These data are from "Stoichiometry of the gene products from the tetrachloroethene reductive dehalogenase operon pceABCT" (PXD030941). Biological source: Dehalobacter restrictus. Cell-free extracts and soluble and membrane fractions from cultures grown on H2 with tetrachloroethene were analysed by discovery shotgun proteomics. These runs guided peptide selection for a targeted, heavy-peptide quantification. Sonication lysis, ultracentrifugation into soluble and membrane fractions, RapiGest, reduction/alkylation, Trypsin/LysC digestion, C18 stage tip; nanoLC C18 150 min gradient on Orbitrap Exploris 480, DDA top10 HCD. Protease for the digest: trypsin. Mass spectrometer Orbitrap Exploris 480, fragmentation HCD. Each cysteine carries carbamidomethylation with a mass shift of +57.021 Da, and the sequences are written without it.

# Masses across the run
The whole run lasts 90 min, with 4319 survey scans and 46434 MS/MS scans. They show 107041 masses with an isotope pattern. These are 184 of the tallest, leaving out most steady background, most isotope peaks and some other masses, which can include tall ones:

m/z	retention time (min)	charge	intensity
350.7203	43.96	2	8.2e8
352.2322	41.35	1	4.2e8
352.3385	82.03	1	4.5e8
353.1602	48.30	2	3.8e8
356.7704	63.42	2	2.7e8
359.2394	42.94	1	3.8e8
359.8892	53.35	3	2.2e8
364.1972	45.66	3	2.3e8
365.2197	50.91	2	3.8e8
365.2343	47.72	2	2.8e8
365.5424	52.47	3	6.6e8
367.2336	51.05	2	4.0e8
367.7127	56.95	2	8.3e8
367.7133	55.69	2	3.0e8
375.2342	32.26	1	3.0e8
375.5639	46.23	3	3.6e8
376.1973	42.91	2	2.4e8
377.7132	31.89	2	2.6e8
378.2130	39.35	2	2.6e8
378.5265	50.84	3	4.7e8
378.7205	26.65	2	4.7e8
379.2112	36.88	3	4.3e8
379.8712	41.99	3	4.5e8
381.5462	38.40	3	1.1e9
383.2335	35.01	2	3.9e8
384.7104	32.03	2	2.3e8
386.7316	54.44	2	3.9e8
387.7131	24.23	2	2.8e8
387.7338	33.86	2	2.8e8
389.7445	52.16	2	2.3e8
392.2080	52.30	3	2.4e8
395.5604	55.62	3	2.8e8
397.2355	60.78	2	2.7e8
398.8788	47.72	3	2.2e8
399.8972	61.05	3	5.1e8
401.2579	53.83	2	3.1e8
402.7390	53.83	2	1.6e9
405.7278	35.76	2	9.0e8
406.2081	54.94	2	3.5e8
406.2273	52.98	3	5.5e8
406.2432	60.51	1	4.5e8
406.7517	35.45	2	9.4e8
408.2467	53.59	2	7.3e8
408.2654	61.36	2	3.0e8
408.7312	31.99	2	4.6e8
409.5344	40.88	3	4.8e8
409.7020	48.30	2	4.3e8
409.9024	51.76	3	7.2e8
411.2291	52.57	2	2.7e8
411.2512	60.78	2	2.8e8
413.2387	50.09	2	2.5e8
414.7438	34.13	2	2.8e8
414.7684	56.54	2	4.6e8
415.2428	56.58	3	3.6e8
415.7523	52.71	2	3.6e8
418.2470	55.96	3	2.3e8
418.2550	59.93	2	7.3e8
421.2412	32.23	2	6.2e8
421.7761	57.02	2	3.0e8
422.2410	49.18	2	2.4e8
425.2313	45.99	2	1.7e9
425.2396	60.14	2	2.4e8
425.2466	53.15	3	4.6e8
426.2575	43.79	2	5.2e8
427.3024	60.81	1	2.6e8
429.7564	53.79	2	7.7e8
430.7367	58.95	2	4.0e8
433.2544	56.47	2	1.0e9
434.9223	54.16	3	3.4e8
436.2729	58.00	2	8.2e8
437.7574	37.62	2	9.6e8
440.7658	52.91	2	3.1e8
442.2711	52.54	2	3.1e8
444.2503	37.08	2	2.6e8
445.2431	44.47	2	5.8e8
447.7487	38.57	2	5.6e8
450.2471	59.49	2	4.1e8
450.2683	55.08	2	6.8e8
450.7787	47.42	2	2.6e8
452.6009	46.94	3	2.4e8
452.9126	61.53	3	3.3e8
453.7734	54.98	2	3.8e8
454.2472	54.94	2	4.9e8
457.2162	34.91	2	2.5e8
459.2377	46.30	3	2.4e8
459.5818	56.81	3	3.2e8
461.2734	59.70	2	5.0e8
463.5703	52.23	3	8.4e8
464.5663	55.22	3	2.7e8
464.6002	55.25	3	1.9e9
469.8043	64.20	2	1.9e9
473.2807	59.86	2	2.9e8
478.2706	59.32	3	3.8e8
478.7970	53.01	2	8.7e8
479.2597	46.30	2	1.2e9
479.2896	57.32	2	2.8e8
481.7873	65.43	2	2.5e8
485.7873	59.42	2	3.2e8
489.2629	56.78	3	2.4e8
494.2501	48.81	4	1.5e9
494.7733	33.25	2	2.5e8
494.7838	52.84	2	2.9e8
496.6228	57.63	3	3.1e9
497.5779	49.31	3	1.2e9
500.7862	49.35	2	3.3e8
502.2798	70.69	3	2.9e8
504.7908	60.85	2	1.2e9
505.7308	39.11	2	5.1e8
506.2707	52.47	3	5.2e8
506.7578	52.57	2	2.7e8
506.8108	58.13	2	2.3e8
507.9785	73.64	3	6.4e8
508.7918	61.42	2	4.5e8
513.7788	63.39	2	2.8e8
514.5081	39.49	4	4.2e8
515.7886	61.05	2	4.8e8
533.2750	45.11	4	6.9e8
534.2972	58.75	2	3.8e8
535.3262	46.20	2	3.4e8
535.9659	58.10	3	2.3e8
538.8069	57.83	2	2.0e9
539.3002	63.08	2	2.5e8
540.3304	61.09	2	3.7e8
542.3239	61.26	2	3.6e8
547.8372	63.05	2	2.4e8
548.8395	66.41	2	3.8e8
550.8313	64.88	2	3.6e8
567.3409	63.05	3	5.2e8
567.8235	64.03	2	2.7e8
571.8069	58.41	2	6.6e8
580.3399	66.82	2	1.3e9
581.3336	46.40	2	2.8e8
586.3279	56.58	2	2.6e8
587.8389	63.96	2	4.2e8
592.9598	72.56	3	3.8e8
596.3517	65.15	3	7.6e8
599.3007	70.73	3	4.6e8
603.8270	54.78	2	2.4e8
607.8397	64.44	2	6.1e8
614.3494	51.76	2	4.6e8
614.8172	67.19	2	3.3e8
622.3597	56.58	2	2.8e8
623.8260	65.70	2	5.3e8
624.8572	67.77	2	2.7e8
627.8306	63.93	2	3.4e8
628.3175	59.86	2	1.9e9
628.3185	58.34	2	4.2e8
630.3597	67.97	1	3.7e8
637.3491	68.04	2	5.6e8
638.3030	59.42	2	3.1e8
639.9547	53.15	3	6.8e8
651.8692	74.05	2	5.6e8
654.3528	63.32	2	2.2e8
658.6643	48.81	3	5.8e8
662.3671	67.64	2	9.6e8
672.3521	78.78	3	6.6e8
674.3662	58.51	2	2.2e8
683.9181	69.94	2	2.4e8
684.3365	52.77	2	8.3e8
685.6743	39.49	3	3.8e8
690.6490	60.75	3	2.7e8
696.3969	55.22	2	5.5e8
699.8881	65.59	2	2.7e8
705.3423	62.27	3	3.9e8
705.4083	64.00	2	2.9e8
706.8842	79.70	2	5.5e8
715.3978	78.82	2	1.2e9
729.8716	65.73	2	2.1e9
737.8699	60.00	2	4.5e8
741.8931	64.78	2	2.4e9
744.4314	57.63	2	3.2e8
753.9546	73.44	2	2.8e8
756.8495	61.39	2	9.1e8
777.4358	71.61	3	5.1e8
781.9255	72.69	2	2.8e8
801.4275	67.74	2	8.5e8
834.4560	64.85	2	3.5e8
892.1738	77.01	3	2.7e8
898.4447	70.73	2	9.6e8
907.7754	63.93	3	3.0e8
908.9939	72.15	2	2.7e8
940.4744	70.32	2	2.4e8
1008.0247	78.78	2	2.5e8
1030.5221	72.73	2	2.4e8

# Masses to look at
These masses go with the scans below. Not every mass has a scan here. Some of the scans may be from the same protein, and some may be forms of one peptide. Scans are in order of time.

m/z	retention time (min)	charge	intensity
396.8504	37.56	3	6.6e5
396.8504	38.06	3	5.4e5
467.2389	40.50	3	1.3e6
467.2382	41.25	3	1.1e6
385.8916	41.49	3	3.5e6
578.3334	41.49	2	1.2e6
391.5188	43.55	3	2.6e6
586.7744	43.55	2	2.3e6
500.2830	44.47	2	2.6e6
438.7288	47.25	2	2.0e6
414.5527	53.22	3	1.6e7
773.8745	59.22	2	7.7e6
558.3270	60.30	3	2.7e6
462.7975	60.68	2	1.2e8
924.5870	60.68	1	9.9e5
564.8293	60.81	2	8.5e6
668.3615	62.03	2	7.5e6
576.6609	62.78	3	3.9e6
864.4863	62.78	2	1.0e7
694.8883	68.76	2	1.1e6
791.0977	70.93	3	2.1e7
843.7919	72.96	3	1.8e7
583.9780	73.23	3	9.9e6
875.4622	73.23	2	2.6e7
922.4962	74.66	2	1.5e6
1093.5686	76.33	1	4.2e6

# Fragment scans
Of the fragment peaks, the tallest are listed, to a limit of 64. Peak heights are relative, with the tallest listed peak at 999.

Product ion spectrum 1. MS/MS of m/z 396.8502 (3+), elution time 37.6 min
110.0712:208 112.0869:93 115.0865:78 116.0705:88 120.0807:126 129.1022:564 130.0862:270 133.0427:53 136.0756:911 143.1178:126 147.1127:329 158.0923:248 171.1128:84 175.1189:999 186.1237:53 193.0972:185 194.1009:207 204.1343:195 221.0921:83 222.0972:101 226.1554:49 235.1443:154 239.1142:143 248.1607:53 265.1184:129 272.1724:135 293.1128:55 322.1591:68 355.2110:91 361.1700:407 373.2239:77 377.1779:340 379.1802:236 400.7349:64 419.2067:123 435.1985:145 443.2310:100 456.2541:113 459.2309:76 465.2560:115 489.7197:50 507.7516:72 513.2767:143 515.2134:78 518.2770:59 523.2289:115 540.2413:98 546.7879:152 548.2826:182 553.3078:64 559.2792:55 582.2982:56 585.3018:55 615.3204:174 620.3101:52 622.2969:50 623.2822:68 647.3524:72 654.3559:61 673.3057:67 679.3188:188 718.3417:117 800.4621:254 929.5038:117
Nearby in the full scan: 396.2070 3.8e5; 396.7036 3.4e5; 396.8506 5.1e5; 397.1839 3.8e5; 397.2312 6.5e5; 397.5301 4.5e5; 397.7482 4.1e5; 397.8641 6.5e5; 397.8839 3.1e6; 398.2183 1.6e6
ID: KPFM[Oxidation]EYSDR
How sure: 99%
Ions assigned:
- Imm-R-NH3, 112.0869
- Imm-F, 120.0807
- Imm-Y, 136.0756
- y1-NH3, 158.0923
- y1, 175.1189
- b2, 226.1554
- b3-H2O, 355.2110
- b3, 373.2239
- y3, 377.1779
- y4, 540.2413
- b5-CH4SO, 585.3018
Probable second peptide in the scan: RLAGDCVM[Oxidation]PR [z=3] - y2 272.1724, y3 419.2067, b5 513.2767, y4 518.2770, b6 673.3057

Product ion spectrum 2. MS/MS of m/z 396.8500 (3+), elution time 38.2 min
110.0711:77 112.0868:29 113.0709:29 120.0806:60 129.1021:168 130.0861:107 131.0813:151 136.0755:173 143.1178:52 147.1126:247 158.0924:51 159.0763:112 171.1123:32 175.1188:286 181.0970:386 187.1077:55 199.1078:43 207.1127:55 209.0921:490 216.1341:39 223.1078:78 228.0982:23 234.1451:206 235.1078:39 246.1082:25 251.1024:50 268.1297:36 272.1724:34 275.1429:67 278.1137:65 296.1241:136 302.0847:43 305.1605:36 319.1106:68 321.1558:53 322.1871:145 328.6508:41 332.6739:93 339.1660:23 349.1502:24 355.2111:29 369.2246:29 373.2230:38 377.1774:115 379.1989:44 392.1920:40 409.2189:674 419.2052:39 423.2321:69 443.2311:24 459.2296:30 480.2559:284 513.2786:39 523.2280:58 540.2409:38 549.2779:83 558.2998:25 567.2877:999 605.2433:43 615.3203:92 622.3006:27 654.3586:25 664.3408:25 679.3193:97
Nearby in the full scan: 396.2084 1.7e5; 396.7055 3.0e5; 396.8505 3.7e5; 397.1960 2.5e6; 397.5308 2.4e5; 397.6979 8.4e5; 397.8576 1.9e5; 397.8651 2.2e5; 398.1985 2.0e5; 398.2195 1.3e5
Same precursor as scan 1. Recurring here: scan 1's b3, y1, y3 and y4.
ID: KPFM[Oxidation]EYSDR
How sure: 90%
Ions assigned:
- Imm-R-NH3, 112.0868
- Imm-F, 120.0806
- Imm-Y, 136.0755
- y1-NH3, 158.0924
- y1, 175.1188
- b3-H2O, 355.2111
- b3, 373.2230
- y3, 377.1774
- y4, 540.2409

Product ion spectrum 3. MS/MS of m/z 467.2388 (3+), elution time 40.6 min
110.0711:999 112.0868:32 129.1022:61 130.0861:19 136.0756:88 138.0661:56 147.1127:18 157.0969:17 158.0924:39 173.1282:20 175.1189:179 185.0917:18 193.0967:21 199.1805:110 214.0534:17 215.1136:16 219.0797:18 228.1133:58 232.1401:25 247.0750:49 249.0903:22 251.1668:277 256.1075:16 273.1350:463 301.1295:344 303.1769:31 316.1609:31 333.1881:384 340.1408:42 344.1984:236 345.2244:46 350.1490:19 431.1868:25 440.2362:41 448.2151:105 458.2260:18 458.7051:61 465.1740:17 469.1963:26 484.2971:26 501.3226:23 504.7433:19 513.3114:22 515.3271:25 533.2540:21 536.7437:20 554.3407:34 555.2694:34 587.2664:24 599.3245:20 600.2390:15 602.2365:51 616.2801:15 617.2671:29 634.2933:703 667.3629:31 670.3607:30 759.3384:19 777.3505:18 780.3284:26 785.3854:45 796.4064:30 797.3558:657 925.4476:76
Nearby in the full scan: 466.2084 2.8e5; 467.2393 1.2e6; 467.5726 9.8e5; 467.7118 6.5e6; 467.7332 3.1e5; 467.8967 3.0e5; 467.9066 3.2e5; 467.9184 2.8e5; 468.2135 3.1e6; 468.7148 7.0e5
ID: LITM[Oxidation]EENLHQR
How sure: 99%
Ions assigned:
- Imm-H, 110.0711
- Imm-R-NH3, 112.0868
- y1-NH3, 158.0924
- y1, 175.1189
- a2, 199.1805
- y2, 303.1769
- y3, 440.2362
- y8-CH4SO++, 504.7433
- y8++, 536.7437
- y9-CH4SO++, 555.2694
- y9++, 587.2664
- y5, 667.3629
- y6, 796.4064
- y7, 925.4476
Probable second peptide in the scan: HYWDTGR [z=2] - y2 232.1401, b2 301.1295, y3 333.1881, y4 448.2151, b4 602.2365, y5 634.2933, y6 797.3558

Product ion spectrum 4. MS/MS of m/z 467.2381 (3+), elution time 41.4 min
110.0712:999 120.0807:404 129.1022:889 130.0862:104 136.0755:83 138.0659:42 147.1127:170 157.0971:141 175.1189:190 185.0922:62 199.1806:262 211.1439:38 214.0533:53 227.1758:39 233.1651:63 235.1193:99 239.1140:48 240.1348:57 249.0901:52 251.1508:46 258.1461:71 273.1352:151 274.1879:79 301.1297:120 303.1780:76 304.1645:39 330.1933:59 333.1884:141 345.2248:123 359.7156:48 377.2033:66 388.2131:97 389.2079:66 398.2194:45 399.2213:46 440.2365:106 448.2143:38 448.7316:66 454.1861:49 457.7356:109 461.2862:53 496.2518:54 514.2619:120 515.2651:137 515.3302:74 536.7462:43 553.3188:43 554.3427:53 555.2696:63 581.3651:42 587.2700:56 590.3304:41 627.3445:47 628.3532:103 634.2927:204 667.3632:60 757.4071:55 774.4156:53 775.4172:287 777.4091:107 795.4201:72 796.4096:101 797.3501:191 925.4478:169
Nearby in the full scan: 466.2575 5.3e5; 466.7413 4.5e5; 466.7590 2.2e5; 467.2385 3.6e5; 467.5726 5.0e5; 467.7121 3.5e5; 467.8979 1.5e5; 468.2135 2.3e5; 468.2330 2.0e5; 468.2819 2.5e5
The same precursor as scan 3. Recurring here: that scan's y1, y2, y3, y5, y6, y7, y8++ and y9++.
ID: LITM[Oxidation]EENLHQR
How sure: 99%
Ions assigned:
- Imm-H, 110.0712
- y1, 175.1189
- a2, 199.1806
- b2, 227.1758
- y2, 303.1780
- y3, 440.2365
- y8++, 536.7462
- y4, 553.3188
- y9-CH4SO++, 555.2696
- y9++, 587.2700
- y5, 667.3632
- y6, 796.4096
- y7, 925.4478

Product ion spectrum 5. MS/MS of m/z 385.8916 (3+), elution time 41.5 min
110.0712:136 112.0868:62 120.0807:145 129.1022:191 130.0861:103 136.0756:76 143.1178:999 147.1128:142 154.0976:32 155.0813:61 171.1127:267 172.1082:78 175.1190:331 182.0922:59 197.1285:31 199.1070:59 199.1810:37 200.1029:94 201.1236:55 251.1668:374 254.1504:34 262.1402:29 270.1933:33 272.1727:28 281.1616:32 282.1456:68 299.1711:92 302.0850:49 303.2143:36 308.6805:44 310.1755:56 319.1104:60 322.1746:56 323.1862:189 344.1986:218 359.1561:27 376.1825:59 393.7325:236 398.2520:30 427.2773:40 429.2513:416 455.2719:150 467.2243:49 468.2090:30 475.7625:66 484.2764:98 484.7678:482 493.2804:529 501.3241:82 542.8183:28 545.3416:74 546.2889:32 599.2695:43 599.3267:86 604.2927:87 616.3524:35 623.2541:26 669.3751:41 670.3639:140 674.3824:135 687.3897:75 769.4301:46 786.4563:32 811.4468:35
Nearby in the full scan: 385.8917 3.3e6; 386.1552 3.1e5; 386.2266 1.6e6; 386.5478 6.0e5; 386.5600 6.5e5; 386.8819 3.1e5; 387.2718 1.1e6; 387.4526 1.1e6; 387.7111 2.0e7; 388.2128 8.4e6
ID: AVQAVADAVRR
How sure: 99%
Ions assigned:
- Imm-R-NH3, 112.0868
- a2, 143.1178
- b2, 171.1127
- internal QA-CO, 172.1082
- y1, 175.1190
- internal QA, 200.1029
- y4++, 251.1668
- b3-H2O, 281.1616
- b3-NH3, 282.1456
- b3, 299.1711
- y5++, 308.6805
- y6++, 344.1986
- y7++, 393.7325
- y8++, 429.2513
- y9-H2O++, 484.2764
- y9-NH3++, 484.7678
- y9++, 493.2804
- y4, 501.3241
- y10++, 542.8183
- y5-NH3, 599.3267
- y5, 616.3524
- y6-H2O, 669.3751
- y6-NH3, 670.3639
- y6, 687.3897
- y7-NH3, 769.4301
- y7, 786.4563

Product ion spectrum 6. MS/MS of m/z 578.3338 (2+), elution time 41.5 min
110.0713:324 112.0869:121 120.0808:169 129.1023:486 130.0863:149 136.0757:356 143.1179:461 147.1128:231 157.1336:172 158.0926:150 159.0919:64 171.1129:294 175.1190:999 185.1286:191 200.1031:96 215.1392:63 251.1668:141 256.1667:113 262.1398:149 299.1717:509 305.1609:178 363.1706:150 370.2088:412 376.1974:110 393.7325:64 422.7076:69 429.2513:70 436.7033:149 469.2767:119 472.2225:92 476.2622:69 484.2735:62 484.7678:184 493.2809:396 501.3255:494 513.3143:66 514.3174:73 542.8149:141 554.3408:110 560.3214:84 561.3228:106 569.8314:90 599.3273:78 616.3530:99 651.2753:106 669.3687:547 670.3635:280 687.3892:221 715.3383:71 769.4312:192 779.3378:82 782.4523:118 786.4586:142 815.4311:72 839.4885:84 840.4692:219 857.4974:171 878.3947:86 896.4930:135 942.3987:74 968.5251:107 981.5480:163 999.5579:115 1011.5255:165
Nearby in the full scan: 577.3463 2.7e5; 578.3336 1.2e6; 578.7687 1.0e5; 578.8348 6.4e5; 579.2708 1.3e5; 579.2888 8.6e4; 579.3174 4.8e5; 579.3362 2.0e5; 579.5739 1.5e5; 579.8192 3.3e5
Same neutral mass as scan 5, in a different charge state and at about the same time. Shared peaks include that scan's y4, y5, y6, y7, y7++, y8++, y9++ and y10++.
ID: AVQAVADAVRR
How sure: 99%
Ions assigned:
- Imm-R-NH3, 112.0869
- a2, 143.1179
- y1-NH3, 158.0926
- b2, 171.1129
- y1, 175.1190
- internal QA, 200.1031
- b3, 299.1717
- b4, 370.2088
- y7++, 393.7325
- y8++, 429.2513
- b5, 469.2767
- y9-H2O++, 484.2735
- y9-NH3++, 484.7678
- y9++, 493.2809
- y4, 501.3255
- y10++, 542.8149
- y5-NH3, 599.3273
- y5, 616.3530
- y6-NH3, 670.3635
- y6, 687.3892
- y7-NH3, 769.4312
- y7, 786.4586
- y8-H2O, 839.4885
- y8-NH3, 840.4692
- y8, 857.4974
- y9-NH3, 968.5251
- b10, 981.5480

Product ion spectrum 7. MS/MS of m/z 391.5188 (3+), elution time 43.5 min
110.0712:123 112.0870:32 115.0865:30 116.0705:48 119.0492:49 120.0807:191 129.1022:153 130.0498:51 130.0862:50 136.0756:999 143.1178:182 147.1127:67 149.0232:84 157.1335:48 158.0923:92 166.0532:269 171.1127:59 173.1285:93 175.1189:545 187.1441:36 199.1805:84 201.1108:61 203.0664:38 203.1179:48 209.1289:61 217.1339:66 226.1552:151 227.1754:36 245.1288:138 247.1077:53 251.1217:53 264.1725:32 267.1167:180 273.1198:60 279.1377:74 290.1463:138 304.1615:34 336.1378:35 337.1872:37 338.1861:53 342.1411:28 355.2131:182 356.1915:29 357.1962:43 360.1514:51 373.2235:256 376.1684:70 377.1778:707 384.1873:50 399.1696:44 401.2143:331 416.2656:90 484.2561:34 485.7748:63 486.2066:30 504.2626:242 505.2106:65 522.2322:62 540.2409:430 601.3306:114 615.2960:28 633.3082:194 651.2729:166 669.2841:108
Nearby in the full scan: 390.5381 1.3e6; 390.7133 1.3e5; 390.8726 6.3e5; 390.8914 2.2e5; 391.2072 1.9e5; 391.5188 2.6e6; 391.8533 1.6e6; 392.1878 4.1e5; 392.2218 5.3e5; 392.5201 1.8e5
Against scan 2, this peptide measures about 15.99 Da lighter. Shared peaks include scan 2's b3, y1, y3 and y4.
ID: KPFMEYSDR
How sure: 99%
Ions assigned:
- Imm-R-NH3, 112.0870
- Imm-F, 120.0807
- Imm-Y, 136.0756
- y1-NH3, 158.0923
- y1, 175.1189
- internal SD, 203.0664
- b2-NH3, 209.1289
- internal PF-CO, 217.1339
- b2, 226.1552
- internal PF, 245.1288
- y2-NH3, 273.1198
- y2, 290.1463
- b3-H2O, 355.2131
- y3-NH3, 360.1514
- b3, 373.2235
- internal PFM, 376.1684
- y3, 377.1778
- b4, 504.2626
- internal PFME, 505.2106
- y4-H2O, 522.2322
- y4, 540.2409
- b5-H2O, 615.2960
- b5, 633.3082
- y5-H2O, 651.2729
- y5, 669.2841

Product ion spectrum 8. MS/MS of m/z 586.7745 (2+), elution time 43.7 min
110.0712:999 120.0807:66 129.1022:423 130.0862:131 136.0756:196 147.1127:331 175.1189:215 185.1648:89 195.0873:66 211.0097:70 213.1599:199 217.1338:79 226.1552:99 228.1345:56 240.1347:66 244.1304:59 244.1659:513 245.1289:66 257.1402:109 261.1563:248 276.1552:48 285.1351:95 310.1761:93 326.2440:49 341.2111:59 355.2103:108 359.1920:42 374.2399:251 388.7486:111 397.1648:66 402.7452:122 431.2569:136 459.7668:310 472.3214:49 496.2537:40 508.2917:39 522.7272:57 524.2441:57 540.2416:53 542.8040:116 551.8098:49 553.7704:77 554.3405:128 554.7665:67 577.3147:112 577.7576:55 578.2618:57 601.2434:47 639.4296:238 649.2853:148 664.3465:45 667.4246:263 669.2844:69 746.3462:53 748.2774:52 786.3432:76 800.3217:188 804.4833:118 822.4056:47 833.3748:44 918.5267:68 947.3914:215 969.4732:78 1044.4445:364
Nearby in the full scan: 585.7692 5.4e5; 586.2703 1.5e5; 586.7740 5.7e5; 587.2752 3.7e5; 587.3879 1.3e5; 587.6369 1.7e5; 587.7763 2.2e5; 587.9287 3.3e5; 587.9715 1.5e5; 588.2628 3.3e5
The same neutral mass as scan 7, in a different charge state and at about the same time. The peaks in common include scan 7's b2, y1, y4 and y5.
ID: KPFMEYSDR
How sure: 99%
Ions assigned:
- Imm-F, 120.0807
- Imm-Y, 136.0756
- y1, 175.1189
- b2, 226.1552
- b3-H2O, 355.2103
- y8++, 522.7272
- y4, 540.2416
- precursor-NH3++, 578.2618
- y5, 669.2844
- y6, 800.3217
- y7, 947.3914
- y8, 1044.4445

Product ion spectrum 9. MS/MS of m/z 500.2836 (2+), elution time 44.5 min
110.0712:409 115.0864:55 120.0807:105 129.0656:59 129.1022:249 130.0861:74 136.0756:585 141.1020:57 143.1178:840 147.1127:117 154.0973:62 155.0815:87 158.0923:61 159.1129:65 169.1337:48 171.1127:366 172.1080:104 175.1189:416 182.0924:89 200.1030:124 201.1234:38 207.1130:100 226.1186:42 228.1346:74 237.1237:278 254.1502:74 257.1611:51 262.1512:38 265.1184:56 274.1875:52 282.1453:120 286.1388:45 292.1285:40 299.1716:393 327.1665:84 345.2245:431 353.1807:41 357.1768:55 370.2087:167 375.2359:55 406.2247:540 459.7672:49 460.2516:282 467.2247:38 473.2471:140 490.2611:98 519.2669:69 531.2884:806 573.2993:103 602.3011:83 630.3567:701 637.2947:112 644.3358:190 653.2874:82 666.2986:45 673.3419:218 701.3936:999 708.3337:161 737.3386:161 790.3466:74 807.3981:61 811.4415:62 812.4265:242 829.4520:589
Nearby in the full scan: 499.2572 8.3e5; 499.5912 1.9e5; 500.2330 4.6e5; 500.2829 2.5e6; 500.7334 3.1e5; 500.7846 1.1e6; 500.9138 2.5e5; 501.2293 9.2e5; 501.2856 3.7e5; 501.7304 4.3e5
Compared with scan 5, the neutral mass is about 156.10 Da lighter. The peaks in common include scan 5's b2, b3 and y1. Shifted by that mass: that scan's y4 to 345.2245 (y3 here), y5 to 460.2516 (y4 here), y6 to 531.2884 (y5 here), y7 to 630.3567 (y6 here).
ID: AVQAVADAVR
How sure: 99%
Ions assigned:
- a2, 143.1178
- y1-NH3, 158.0923
- b2, 171.1127
- internal QA-CO, 172.1080
- y1, 175.1189
- internal QA, 200.1030
- internal VQ, 228.1346
- y2-NH3, 257.1611
- y2, 274.1875
- b3-NH3, 282.1453
- internal VAD, 286.1388
- b3, 299.1716
- y3, 345.2245
- b4-NH3, 353.1807
- internal AVAD, 357.1768
- b4, 370.2087
- y8-H2O++, 406.2247
- y4, 460.2516
- y5, 531.2884
- y6, 630.3567
- y7, 701.3936
- y8-H2O, 811.4415
- y8-NH3, 812.4265
- y8, 829.4520
Probable second peptide in the scan: GAYAM[Oxidation]DISR [z=2] - b2 129.0656, y2 262.1512, b3 292.1285, y3 375.2359, y4 490.2611, y5 637.2947, y6 708.3337

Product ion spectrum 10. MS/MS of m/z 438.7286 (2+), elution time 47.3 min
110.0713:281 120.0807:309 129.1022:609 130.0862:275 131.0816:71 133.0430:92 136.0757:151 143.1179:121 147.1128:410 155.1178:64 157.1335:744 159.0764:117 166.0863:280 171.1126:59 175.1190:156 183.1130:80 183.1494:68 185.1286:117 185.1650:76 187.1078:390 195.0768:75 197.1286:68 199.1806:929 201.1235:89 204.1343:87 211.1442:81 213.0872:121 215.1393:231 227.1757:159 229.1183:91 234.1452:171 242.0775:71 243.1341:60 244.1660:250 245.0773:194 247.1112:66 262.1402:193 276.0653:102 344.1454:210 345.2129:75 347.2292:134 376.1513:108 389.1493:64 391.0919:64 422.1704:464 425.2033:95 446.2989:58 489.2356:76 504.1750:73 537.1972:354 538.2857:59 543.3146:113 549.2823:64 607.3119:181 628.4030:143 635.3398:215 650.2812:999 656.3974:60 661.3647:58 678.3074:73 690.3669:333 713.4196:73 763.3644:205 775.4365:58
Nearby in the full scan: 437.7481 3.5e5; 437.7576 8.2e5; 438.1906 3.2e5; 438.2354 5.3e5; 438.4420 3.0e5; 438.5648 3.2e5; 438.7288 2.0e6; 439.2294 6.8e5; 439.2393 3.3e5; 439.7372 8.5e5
ID: LILDCDK
How sure: 98%
Ions assigned:
- y1-H2O, 129.1022
- y1-NH3, 130.0862
- Imm-C(cam), 133.0430
- y1, 147.1128
- a2, 199.1806
- b2, 227.1757
- y2, 262.1402
- internal LDC, 389.1493
- internal DCD, 391.0919
- y3, 422.1704
- internal LDCD, 504.1750
- y4, 537.1972
- y5, 650.2812
- y6, 763.3644

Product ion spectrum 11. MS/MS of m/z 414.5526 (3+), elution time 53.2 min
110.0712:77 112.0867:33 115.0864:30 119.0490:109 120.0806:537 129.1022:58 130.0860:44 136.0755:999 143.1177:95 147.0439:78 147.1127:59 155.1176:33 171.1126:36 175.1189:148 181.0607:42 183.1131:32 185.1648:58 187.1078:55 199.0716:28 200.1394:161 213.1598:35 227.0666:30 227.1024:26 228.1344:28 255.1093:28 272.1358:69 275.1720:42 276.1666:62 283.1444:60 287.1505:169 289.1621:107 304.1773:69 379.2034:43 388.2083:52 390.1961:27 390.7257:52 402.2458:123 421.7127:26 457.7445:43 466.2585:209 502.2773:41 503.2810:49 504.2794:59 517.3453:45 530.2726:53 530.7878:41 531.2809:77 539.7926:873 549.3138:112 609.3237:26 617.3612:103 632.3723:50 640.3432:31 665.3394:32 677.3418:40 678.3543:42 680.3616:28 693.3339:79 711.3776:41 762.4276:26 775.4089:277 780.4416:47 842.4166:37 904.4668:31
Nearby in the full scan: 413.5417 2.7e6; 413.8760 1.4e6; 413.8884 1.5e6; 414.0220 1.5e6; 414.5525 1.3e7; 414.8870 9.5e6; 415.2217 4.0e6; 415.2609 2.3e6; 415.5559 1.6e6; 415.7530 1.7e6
ID: YFRPEFINR
How sure: 99%
Ions assigned:
- Imm-R-NH3, 112.0867
- Imm-F, 120.0806
- Imm-Y, 136.0755
- y1, 175.1189
- internal IN-CO, 200.1394
- internal PE, 227.1024
- internal IN, 228.1344
- y2-NH3, 272.1358
- a2, 283.1444
- y2, 289.1621
- internal FR, 304.1773
- y6-H2O++, 379.2034
- y6++, 388.2083
- y3, 402.2458
- y7-NH3++, 457.7445
- y7++, 466.2585
- internal FRPE, 530.2726
- y8-H2O++, 530.7878
- y8-NH3++, 531.2809
- y8++, 539.7926
- y4, 549.3138
- a5, 665.3394
- y5, 678.3543
- b5, 693.3339
- y6, 775.4089

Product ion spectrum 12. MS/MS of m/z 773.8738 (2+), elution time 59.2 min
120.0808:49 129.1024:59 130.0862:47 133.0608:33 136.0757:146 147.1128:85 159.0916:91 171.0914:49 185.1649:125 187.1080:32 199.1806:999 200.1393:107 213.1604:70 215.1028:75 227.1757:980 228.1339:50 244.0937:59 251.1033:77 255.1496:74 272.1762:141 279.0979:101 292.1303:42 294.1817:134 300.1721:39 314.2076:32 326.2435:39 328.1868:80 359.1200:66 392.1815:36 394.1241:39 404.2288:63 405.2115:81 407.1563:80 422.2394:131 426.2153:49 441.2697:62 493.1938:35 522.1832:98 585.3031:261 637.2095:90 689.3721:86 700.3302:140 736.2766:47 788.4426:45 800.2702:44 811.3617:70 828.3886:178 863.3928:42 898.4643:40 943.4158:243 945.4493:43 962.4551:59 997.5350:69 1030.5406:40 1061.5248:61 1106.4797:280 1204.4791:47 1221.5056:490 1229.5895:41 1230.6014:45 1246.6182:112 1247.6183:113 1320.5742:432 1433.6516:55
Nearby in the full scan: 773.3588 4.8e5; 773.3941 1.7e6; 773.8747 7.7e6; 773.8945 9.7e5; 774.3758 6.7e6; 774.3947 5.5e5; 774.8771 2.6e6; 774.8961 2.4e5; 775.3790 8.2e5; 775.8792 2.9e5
ID: ILVDYDQDYQFK
How sure: 99%
Ions assigned:
- Imm-F, 120.0808
- y1-H2O, 129.1024
- y1-NH3, 130.0862
- Imm-Y, 136.0757
- y1, 147.1128
- internal LV-CO, 185.1649
- internal VD-CO, 187.1080
- a2, 199.1806
- internal LV, 213.1604
- internal VD, 215.1028
- b2, 227.1757
- internal DQ, 244.0937
- internal DY-CO, 251.1033
- internal DY, 279.0979
- internal YQ, 292.1303
- y2, 294.1817
- b3, 326.2435
- internal LVD, 328.1868
- internal DQD, 359.1200
- internal DYD, 394.1241
- y3-H2O, 404.2288
- y3-NH3, 405.2115
- internal YDQ, 407.1563
- y3, 422.2394
- b4, 441.2697
- internal VDYD, 493.1938
- internal DYDQ, 522.1832
- y4, 585.3031
- y5, 700.3302
- y6-NH3, 811.3617
- y6, 828.3886
- y7, 943.4158
- b8, 962.4551
- y8, 1106.4797
- y9-NH3, 1204.4791
- y9, 1221.5056
- y10, 1320.5742
- y11, 1433.6516

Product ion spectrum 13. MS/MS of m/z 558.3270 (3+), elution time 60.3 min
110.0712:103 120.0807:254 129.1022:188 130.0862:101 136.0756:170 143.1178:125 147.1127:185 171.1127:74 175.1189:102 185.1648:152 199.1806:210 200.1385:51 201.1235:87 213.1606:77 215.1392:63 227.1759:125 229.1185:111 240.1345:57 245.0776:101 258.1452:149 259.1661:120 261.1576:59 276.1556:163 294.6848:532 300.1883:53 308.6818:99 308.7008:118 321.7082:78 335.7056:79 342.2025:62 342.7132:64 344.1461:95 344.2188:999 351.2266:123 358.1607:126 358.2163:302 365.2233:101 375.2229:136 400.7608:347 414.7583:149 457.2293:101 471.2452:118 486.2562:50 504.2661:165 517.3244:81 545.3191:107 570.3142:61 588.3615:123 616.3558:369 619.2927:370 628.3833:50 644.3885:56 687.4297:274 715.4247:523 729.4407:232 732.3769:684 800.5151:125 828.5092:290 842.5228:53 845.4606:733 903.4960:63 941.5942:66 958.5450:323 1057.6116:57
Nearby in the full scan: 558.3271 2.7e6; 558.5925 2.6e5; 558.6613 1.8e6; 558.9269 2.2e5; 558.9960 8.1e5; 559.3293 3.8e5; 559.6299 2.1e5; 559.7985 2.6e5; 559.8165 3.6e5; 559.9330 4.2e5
ID: RKPYAVILLDEVEK
How sure: 99%
Ions assigned:
- y1-H2O, 129.1022
- y1-NH3, 130.0862
- Imm-Y, 136.0756
- internal AV-CO, 143.1178
- y1, 147.1127
- internal AV, 171.1127
- internal VI-CO, 185.1648
- internal IL-CO, 199.1806
- internal LD-CO, 201.1235
- internal VI, 213.1606
- internal IL, 227.1759
- internal LD, 229.1185
- internal DE, 245.0776
- y2-H2O, 258.1452
- y2, 276.1556
- b5++, 308.6818
- internal LLD, 342.2025
- internal DEV, 344.1461
- internal LDE, 358.1607
- b6++, 358.2163
- y3, 375.2229
- b7++, 414.7583
- internal LDEV, 457.2293
- internal LLDE, 471.2452
- y4-H2O, 486.2562
- y4, 504.2661
- a4, 517.3244
- b4, 545.3191
- a5, 588.3615
- b5, 616.3558
- y5, 619.2927
- a6, 687.4297
- b6, 715.4247
- y6, 732.3769
- a7, 800.5151
- b7, 828.5092
- y7, 845.4606
- b8, 941.5942
- y8, 958.5450
- y9, 1057.6116

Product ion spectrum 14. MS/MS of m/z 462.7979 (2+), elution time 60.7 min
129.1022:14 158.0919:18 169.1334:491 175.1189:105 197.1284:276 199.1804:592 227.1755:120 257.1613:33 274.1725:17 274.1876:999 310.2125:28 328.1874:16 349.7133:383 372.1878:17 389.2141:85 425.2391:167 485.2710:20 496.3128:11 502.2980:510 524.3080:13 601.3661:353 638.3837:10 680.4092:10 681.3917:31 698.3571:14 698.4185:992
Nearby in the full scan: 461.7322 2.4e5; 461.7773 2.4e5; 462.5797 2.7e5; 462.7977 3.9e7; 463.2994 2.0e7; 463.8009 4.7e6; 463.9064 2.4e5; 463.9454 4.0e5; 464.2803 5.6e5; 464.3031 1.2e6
ID: IIPVIDVR
How sure: 99%
Ions assigned:
- y1-NH3, 158.0919
- internal PV-CO, 169.1334
- y1, 175.1189
- internal PV, 197.1284
- a2, 199.1804
- b2, 227.1755
- y2-NH3, 257.1613
- y2, 274.1876
- internal IPV, 310.2125
- internal VID, 328.1874
- y6++, 349.7133
- y3-NH3, 372.1878
- y3, 389.2141
- internal PVID, 425.2391
- y4-NH3, 485.2710
- y4, 502.2980
- internal PVIDV, 524.3080
- y5, 601.3661
- y6-H2O, 680.4092
- y6-NH3, 681.3917
- y6, 698.4185

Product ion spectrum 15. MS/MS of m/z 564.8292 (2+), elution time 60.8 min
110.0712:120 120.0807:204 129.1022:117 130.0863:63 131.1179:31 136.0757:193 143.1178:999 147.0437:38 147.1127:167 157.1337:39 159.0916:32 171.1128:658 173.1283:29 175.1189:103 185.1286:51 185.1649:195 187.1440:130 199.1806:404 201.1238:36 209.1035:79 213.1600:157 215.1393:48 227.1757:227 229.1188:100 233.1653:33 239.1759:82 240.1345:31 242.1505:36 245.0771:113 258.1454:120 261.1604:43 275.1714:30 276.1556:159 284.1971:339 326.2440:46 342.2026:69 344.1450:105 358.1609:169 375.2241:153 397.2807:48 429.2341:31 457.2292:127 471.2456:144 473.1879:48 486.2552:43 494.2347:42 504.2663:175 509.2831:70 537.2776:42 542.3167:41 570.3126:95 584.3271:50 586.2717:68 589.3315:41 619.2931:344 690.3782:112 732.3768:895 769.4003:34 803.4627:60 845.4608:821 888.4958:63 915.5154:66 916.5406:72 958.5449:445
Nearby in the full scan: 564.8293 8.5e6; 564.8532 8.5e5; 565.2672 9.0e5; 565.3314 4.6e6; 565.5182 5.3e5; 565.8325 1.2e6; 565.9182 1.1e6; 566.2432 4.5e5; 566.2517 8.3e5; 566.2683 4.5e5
Compared with scan 13, this peptide measures about 544.32 Da lighter. The peaks in common include scan 13's y1, y2, y3, y4, y5, y6, y7 and y8. Shifted by that mass: scan 13's b6 to 171.1128 (b2 here), b7 to 284.1971 (b3 here), b8 to 397.2807 (b4 here).
ID: AVILLDEVEK
How sure: 99%
Ions assigned:
- y1-H2O, 129.1022
- y1-NH3, 130.0863
- a2, 143.1178
- y1, 147.1127
- b2, 171.1128
- internal VI-CO, 185.1649
- internal IL-CO, 199.1806
- internal LD-CO, 201.1238
- internal VI, 213.1600
- internal IL, 227.1757
- internal LD, 229.1188
- internal DE, 245.0771
- y2-H2O, 258.1454
- y2, 276.1556
- b3, 284.1971
- internal VIL, 326.2440
- internal LLD, 342.2026
- internal DEV, 344.1450
- internal LDE, 358.1609
- y3, 375.2241
- b4, 397.2807
- internal LDEV, 457.2292
- internal LLDE, 471.2456
- internal DEVE, 473.1879
- y4-H2O, 486.2552
- y4, 504.2663
- y5, 619.2931
- y6, 732.3768
- y7, 845.4608
- y8, 958.5449

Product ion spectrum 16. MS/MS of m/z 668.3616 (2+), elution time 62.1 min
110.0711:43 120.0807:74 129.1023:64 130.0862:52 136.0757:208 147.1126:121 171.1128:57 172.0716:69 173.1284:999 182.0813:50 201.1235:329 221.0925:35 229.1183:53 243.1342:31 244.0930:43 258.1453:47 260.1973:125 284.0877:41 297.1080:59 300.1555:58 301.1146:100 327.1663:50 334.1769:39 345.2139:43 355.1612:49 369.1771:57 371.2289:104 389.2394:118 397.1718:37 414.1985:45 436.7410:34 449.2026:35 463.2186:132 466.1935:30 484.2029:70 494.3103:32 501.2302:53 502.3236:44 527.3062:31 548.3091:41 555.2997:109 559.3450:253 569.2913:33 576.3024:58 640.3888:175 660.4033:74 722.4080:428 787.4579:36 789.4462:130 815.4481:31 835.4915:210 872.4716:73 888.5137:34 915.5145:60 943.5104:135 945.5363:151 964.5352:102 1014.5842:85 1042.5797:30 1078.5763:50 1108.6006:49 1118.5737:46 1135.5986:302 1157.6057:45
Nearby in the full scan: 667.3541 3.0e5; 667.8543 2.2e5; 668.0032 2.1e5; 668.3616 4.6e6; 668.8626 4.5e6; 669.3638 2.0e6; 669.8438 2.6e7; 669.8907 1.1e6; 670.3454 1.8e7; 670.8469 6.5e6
ID: SLGNEIYGIEIK
How sure: 99%
Ions assigned:
- y1-H2O, 129.1023
- y1-NH3, 130.0862
- Imm-Y, 136.0757
- y1, 147.1126
- internal LG, 171.1128
- internal GN, 172.0716
- a2, 173.1284
- b2, 201.1235
- internal YG, 221.0925
- internal EI, 243.1342
- internal NE, 244.0930
- b3, 258.1453
- y2, 260.1973
- internal GIE, 300.1555
- internal GNE, 301.1146
- internal IYG, 334.1769
- b4-NH3, 355.1612
- y3-H2O, 371.2289
- y3, 389.2394
- internal LGNE, 414.1985
- internal EIYG, 463.2186
- b5-NH3, 484.2029
- b5, 501.2302
- y4, 502.3236
- y5, 559.3450
- y6, 722.4080
- y7, 835.4915
- y8, 964.5352
- y9, 1078.5763
- y10-NH3, 1118.5737
- y10, 1135.5986

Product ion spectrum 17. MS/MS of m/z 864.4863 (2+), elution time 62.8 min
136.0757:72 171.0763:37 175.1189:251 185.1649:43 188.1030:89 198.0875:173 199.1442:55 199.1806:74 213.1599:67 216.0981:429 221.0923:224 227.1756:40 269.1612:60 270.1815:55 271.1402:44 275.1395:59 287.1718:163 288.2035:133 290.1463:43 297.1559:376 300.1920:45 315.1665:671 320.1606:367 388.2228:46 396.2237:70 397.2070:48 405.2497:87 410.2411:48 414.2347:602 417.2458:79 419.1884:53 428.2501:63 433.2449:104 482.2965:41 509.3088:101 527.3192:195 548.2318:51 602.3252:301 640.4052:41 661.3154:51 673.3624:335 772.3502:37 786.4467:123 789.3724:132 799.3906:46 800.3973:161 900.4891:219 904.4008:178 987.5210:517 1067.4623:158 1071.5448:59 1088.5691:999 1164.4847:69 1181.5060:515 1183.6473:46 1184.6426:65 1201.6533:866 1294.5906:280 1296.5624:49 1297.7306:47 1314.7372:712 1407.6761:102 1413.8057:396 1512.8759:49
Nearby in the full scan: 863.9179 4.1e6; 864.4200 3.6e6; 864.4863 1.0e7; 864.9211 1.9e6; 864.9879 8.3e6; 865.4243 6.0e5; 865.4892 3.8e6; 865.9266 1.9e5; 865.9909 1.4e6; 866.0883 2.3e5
ID: NTVVILTSNIAGQEIR
How sure: 99%
Ions assigned:
- y1, 175.1189
- internal VI-CO, 185.1649
- a2, 188.1030
- b2-H2O, 198.0875
- internal VV, 199.1442
- internal IL-CO, 199.1806
- internal VI, 213.1599
- b2, 216.0981
- internal IL, 227.1756
- a3, 287.1718
- y2, 288.2035
- b3-H2O, 297.1559
- internal TVV, 300.1920
- b3, 315.1665
- b4-H2O, 396.2237
- b4-NH3, 397.2070
- b4, 414.2347
- y3, 417.2458
- b5-H2O, 509.3088
- b5, 527.3192
- y5, 602.3252
- b6, 640.4052
- y6, 673.3624
- y7, 786.4467
- y8, 900.4891
- y9, 987.5210
- y10-NH3, 1071.5448
- y10, 1088.5691
- y11, 1201.6533
- y12, 1314.7372
- y13, 1413.8057
- y14, 1512.8759
Probable second peptide in the scan: YGVLINYDQLEEDR [z=2] - b2 221.0923, y2 290.1463, b3 320.1606, y3 419.1884, b4 433.2449, y4 548.2318, y5 661.3154, y6 789.3724, y7 904.4008, y8 1067.4623, y9 1181.5060, y10 1294.5906, y11 1407.6761

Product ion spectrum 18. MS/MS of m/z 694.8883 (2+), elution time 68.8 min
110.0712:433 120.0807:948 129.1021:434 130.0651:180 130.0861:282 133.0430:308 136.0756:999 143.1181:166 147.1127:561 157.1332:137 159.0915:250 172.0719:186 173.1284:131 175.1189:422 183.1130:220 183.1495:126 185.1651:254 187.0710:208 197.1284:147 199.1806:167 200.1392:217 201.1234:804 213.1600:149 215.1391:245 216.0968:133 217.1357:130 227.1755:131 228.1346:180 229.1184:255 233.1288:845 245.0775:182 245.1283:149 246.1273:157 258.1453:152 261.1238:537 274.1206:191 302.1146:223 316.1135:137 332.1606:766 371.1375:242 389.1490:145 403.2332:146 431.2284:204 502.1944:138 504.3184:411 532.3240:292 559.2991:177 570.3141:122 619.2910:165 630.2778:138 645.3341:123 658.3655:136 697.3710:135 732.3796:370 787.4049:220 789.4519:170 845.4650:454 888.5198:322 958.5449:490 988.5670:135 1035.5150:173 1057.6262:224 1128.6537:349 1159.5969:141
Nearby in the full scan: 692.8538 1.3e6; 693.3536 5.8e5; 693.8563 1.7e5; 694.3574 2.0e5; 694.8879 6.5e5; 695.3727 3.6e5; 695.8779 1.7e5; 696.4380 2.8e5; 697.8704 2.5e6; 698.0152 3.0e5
Against scan 15, this peptide measures about 260.12 Da heavier. The peaks in common include scan 15's y1, y5, y6, y7 and y8. Moved by the same mass: that scan's b2 to 431.2284 (b4 here).
ID: PYAVILLDEVEK
How sure: 99%
Ions assigned:
- y1-H2O, 129.1021
- y1-NH3, 130.0861
- Imm-Y, 136.0756
- y1, 147.1127
- a2, 233.1288
- y2-H2O, 258.1453
- b2, 261.1238
- b3, 332.1606
- a4, 403.2332
- b4, 431.2284
- y5, 619.2910
- y6, 732.3796
- y7, 845.4650
- y8, 958.5449
- y9, 1057.6262
- y10, 1128.6537

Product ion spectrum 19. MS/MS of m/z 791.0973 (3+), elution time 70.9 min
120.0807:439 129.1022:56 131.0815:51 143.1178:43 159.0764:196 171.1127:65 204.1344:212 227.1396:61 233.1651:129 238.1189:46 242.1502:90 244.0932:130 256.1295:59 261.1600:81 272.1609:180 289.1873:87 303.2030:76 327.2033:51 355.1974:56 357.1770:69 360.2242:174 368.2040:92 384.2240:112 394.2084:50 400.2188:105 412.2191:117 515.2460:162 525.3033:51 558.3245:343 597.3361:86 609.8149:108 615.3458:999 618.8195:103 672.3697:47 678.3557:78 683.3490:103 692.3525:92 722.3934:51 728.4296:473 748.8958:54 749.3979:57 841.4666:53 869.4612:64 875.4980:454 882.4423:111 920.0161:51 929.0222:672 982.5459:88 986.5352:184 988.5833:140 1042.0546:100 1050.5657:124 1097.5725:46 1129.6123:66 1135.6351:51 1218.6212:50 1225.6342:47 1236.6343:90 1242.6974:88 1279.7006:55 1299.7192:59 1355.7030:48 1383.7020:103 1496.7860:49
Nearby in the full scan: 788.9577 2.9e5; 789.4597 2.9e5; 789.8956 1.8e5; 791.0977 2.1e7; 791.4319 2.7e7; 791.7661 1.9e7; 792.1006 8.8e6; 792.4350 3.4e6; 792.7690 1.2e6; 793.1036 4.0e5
ID: TGLQDPNRPLGSFLFLGPTGVGK
How sure: 99%
Ions assigned:
- Imm-F, 120.0807
- y1-H2O, 129.1022
- a2, 131.0815
- internal GL-CO, 143.1178
- b2, 159.0764
- internal GL, 171.1127
- y2, 204.1344
- internal FL-CO, 233.1651
- internal GPT-H2O, 238.1189
- internal LQ, 242.1502
- internal QD, 244.0932
- internal GPT, 256.1295
- internal FL, 261.1600
- b3, 272.1609
- y3, 303.2030
- internal PLGS, 355.1974
- internal LQD, 357.1770
- y4, 360.2242
- internal PNR, 368.2040
- b4, 400.2188
- internal PTGVG, 412.2191
- b5, 515.2460
- y6, 558.3245
- y7-H2O, 597.3361
- b12-H2O++, 609.8149
- y7, 615.3458
- b12++, 618.8195
- b13-H2O++, 683.3490
- b13++, 692.3525
- y8, 728.4296
- b14++, 748.8958
- b14++ isotope, 749.3979
- y9, 875.4980
- b8, 882.4423
- y18-H2O++, 920.0161
- y18++, 929.0222
- y19++, 986.5352
- y10, 988.5833
- y20-NH3++, 1042.0546
- y20++, 1050.5657
- b12-H2O, 1218.6212
- b12, 1236.6343
- y13, 1279.7006
- a13, 1355.7030
- b13, 1383.7020
- b14, 1496.7860

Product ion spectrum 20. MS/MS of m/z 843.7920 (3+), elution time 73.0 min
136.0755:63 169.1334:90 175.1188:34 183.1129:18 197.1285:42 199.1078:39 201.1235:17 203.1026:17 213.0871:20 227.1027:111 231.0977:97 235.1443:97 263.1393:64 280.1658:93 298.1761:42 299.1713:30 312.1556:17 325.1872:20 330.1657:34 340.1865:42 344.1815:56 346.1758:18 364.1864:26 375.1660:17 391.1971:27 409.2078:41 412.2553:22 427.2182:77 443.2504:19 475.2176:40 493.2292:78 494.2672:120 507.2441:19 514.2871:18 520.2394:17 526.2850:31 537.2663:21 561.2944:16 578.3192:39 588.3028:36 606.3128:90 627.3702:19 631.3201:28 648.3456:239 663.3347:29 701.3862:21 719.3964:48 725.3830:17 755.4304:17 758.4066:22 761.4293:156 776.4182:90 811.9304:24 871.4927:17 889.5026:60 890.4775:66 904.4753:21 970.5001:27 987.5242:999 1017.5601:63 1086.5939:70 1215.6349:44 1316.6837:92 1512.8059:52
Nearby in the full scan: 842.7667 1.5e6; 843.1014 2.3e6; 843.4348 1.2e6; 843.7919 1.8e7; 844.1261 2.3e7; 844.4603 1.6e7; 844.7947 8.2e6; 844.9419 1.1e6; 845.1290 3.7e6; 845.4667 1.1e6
ID: YVTEIIGIQPVTEVPELPNYVR
How sure: 99%
Ions assigned:
- Imm-Y, 136.0755
- internal PV-CO, 169.1334
- y1, 175.1188
- internal VT-H2O, 183.1129
- internal PV, 197.1285
- internal PE-CO, 199.1078
- internal VT, 201.1235
- internal TE-CO, 203.1026
- internal TE-H2O, 213.0871
- internal PE, 227.1027
- internal TE, 231.0977
- a2, 235.1443
- b2, 263.1393
- internal PVT-H2O, 280.1658
- internal PVT, 298.1761
- internal GIQ, 299.1713
- internal VTE-H2O, 312.1556
- internal QPV, 325.1872
- internal VTE, 330.1657
- internal PEL, 340.1865
- internal TEI, 344.1815
- b3-H2O, 346.1758
- b3, 364.1864
- internal PNY, 375.1660
- internal IGIQ, 412.2553
- internal PVTE, 427.2182
- internal VTEI, 443.2504
- b4-H2O, 475.2176
- b4, 493.2292
- y8++, 494.2672
- internal PVTEV, 526.2850
- a5, 578.3192
- b5-H2O, 588.3028
- b5, 606.3128
- y5-NH3, 631.3201
- y5, 648.3456
- b6-H2O, 701.3862
- b6, 719.3964
- b7-H2O, 758.4066
- y6, 761.4293
- b7, 776.4182
- y14-H2O++, 811.9304
- b8-H2O, 871.4927
- b8, 889.5026
- y7, 890.4775
- y8-NH3, 970.5001
- y8, 987.5242
- b9, 1017.5601
- y9, 1086.5939
- y10, 1215.6349
- y11, 1316.6837
- y13, 1512.8059

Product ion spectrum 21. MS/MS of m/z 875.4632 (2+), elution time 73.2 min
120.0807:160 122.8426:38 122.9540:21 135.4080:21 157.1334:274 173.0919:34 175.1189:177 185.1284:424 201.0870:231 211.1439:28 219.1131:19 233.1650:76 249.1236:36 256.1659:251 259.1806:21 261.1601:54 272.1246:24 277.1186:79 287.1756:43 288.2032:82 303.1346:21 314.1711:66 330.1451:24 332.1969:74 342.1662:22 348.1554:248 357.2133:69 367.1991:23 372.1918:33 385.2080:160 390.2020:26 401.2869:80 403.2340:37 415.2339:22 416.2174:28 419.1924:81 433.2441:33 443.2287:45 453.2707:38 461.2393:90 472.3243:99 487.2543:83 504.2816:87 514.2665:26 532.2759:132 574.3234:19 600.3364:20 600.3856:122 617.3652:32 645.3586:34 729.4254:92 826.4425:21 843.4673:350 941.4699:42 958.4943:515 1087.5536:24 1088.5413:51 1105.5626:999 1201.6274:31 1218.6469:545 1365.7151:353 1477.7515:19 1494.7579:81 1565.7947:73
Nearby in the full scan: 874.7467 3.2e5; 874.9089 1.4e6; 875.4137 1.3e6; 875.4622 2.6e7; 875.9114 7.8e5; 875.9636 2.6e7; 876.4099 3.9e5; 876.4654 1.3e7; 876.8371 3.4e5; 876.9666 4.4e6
ID: ALAEFLFDNEQALIR
How sure: 99%
Ions assigned:
- Imm-F, 120.0807
- a2, 157.1334
- internal AE-CO, 173.0919
- y1, 175.1189
- b2, 185.1284
- internal AE, 201.0870
- internal FL-CO, 233.1650
- internal EF-CO, 249.1236
- b3, 256.1659
- internal FL, 261.1601
- internal EF, 277.1186
- y2, 288.2032
- internal LAE, 314.1711
- internal AEF-H2O, 330.1451
- internal AEF, 348.1554
- a4, 357.2133
- b4-H2O, 367.1991
- internal EFL-H2O, 372.1918
- b4, 385.2080
- internal EFL, 390.2020
- y3, 401.2869
- internal LAEF, 461.2393
- y4, 472.3243
- a5, 504.2816
- b5-H2O, 514.2665
- b5, 532.2759
- y5, 600.3856
- a6, 617.3652
- b6, 645.3586
- y6, 729.4254
- y7-NH3, 826.4425
- y7, 843.4673
- y8-NH3, 941.4699
- y8, 958.4943
- y9-H2O, 1087.5536
- y9-NH3, 1088.5413
- y9, 1105.5626
- y10-NH3, 1201.6274
- y10, 1218.6469
- y11, 1365.7151
- y12, 1494.7579
- y13, 1565.7947

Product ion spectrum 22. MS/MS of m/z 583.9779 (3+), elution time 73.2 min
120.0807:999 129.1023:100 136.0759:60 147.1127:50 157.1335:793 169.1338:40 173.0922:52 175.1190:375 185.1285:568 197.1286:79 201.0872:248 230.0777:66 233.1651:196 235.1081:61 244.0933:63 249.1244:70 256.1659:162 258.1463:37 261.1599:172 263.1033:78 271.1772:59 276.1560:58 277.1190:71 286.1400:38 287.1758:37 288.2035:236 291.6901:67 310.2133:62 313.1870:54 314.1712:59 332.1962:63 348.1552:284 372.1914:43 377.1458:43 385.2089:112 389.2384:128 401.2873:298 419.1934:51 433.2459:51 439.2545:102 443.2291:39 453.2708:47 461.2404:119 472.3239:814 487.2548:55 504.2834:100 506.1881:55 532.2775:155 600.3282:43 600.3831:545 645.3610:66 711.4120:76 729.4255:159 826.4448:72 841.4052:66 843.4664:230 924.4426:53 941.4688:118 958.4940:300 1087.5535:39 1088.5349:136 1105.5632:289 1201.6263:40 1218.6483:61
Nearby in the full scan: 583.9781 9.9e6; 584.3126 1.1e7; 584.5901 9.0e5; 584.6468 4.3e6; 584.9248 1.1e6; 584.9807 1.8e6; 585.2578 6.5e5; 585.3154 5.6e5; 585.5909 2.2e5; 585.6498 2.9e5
Same neutral mass as scan 21, at another charge and at about the same time. The peaks in common include scan 21's y3, y4, y5, y6, y7, y8, y9 and y10.
ID: ALAEFLFDNEQALIR
How sure: 99%
Ions assigned:
- Imm-F, 120.0807
- a2, 157.1335
- internal AE-CO, 173.0922
- y1, 175.1190
- b2, 185.1285
- internal AE, 201.0872
- internal DN, 230.0777
- internal FL-CO, 233.1651
- internal FD-CO, 235.1081
- internal NE, 244.0933
- internal EF-CO, 249.1244
- b3, 256.1659
- internal FL, 261.1599
- internal FD, 263.1033
- y2-NH3, 271.1772
- internal EF, 277.1190
- y2, 288.2035
- internal QAL, 313.1870
- internal LAE, 314.1712
- internal AEF, 348.1552
- internal FDN, 377.1458
- b4, 385.2089
- y3, 401.2873
- internal LAEF, 461.2404
- y4, 472.3239
- a5, 504.2834
- internal FDNE, 506.1881
- b5, 532.2775
- y5, 600.3831
- b6, 645.3610
- y6-H2O, 711.4120
- y6, 729.4255
- y7-NH3, 826.4448
- y7, 843.4664
- y8-NH3, 941.4688
- y8, 958.4940
- y9-H2O, 1087.5535
- y9-NH3, 1088.5349
- y9, 1105.5632
- y10-NH3, 1201.6263
- y10, 1218.6483

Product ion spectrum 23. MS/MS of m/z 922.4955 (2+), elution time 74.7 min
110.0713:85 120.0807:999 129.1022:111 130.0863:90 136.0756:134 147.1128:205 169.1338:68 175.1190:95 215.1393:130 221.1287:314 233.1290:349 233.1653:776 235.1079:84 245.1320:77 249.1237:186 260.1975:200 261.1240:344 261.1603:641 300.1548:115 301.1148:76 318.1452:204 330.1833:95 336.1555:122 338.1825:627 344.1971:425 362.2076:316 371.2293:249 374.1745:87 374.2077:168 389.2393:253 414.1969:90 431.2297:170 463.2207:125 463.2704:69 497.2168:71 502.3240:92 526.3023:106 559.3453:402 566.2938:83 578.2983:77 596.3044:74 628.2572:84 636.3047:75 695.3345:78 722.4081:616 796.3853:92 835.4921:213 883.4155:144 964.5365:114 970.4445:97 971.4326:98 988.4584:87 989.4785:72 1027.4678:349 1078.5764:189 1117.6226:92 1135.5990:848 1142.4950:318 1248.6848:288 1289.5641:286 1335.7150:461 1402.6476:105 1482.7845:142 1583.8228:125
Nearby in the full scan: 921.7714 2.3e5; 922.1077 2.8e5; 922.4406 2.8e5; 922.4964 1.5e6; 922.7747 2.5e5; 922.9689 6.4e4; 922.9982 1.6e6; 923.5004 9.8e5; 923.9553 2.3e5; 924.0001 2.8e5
Compared with scan 16, this peptide measures about 508.27 Da heavier. The peaks in common include scan 16's y3, y4, y5, y6, y7, y8, y9 and y10.
ID: FLTFSLGNEIYGIEIK
How sure: 99%
Ions assigned:
- Imm-F, 120.0807
- y1-H2O, 129.1022
- y1-NH3, 130.0863
- Imm-Y, 136.0756
- y1, 147.1128
- internal LT, 215.1393
- internal TF-CO, 221.1287
- a2, 233.1653
- internal FS, 235.1079
- internal TF, 249.1237
- y2, 260.1975
- b2, 261.1603
- internal GIE, 300.1548
- internal GNE, 301.1148
- internal TFS-H2O, 318.1452
- internal TFS, 336.1555
- b3-H2O, 344.1971
- b3, 362.2076
- y3-H2O, 371.2293
- y3, 389.2393
- internal LGNE, 414.1969
- internal EIYG, 463.2207
- y4, 502.3240
- y5, 559.3453
- b5-H2O, 578.2983
- b5, 596.3044
- y6, 722.4081
- y7, 835.4921
- y8, 964.5365
- y9, 1078.5764
- y10, 1135.5990
- y11, 1248.6848
- y12, 1335.7150
- y13, 1482.7845
- y14, 1583.8228
Probable second peptide in the scan: LMEMLNQAGIPYLFDGSSTELDYR [z=3] - y1 175.1190, b2 245.1320, y2 338.1825, b3 374.1745, y4 566.2938, y5 695.3345, y6 796.3853, y7 883.4155, y8 970.4445, b9 988.4584, y9 1027.4678, y10 1142.4950, y11 1289.5641, y12 1402.6476

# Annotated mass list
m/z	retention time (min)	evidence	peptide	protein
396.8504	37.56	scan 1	KPFM[Oxidation]EYSDR	Chemotaxis protein CheW (A0A857DGF7)
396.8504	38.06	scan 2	KPFM[Oxidation]EYSDR	Chemotaxis protein CheW (A0A857DGF7)
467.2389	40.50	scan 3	LITM[Oxidation]EENLHQR	clpB
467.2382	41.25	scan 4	LITM[Oxidation]EENLHQR	clpB
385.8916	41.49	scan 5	AVQAVADAVRR	clpB
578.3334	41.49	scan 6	AVQAVADAVRR	clpB
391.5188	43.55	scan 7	KPFMEYSDR	Chemotaxis protein CheW (A0A857DGF7)
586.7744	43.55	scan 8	KPFMEYSDR	Chemotaxis protein CheW (A0A857DGF7)
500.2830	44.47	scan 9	AVQAVADAVR	clpB
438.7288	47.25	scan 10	LILDCDK	Chemotaxis protein CheW (A0A857DGF7)
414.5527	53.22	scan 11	YFRPEFINR	clpB
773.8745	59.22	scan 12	ILVDYDQDYQFK	clpB
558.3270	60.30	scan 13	RKPYAVILLDEVEK	clpB
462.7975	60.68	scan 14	IIPVIDVR	Chemotaxis protein CheW (A0A857DGF7)
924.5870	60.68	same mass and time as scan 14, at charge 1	IIPVIDVR	Chemotaxis protein CheW (A0A857DGF7)
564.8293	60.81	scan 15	AVILLDEVEK	clpB
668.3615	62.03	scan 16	SLGNEIYGIEIK	Chemotaxis protein CheW (A0A857DGF7)
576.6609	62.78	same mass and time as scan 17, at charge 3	NTVVILTSNIAGQEIR	clpB
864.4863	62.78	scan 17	NTVVILTSNIAGQEIR	clpB
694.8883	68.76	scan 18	PYAVILLDEVEK	clpB
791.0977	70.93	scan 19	TGLQDPNRPLGSFLFLGPTGVGK	clpB
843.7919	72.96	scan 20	YVTEIIGIQPVTEVPELPNYVR	Chemotaxis protein CheW (A0A857DGF7)
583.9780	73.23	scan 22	ALAEFLFDNEQALIR	clpB
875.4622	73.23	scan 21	ALAEFLFDNEQALIR	clpB
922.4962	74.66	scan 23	FLTFSLGNEIYGIEIK	Chemotaxis protein CheW (A0A857DGF7)
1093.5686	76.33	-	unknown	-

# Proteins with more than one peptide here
- Scans 1, 2, 7, 8, 10, 14, 16, 20 and 23: 6 peptides of Chemotaxis protein CheW (GQ588_04660, A0A857DGF7). These scans cover residues 19-56, 65-72, 77-85 and 143-149 of its 169 residues.
- Scans 3, 4, 5, 6, 9, 11, 12, 13, 15, 17, 18, 19, 21 and 22: 11 peptides of Chaperone protein ClpB (clpB, A0A857DIZ3). These scans cover residues 562-572, 579-589, 592-614, 620-634, 671-684, 714-729, 752-760 and 848-859 of its 861 residues.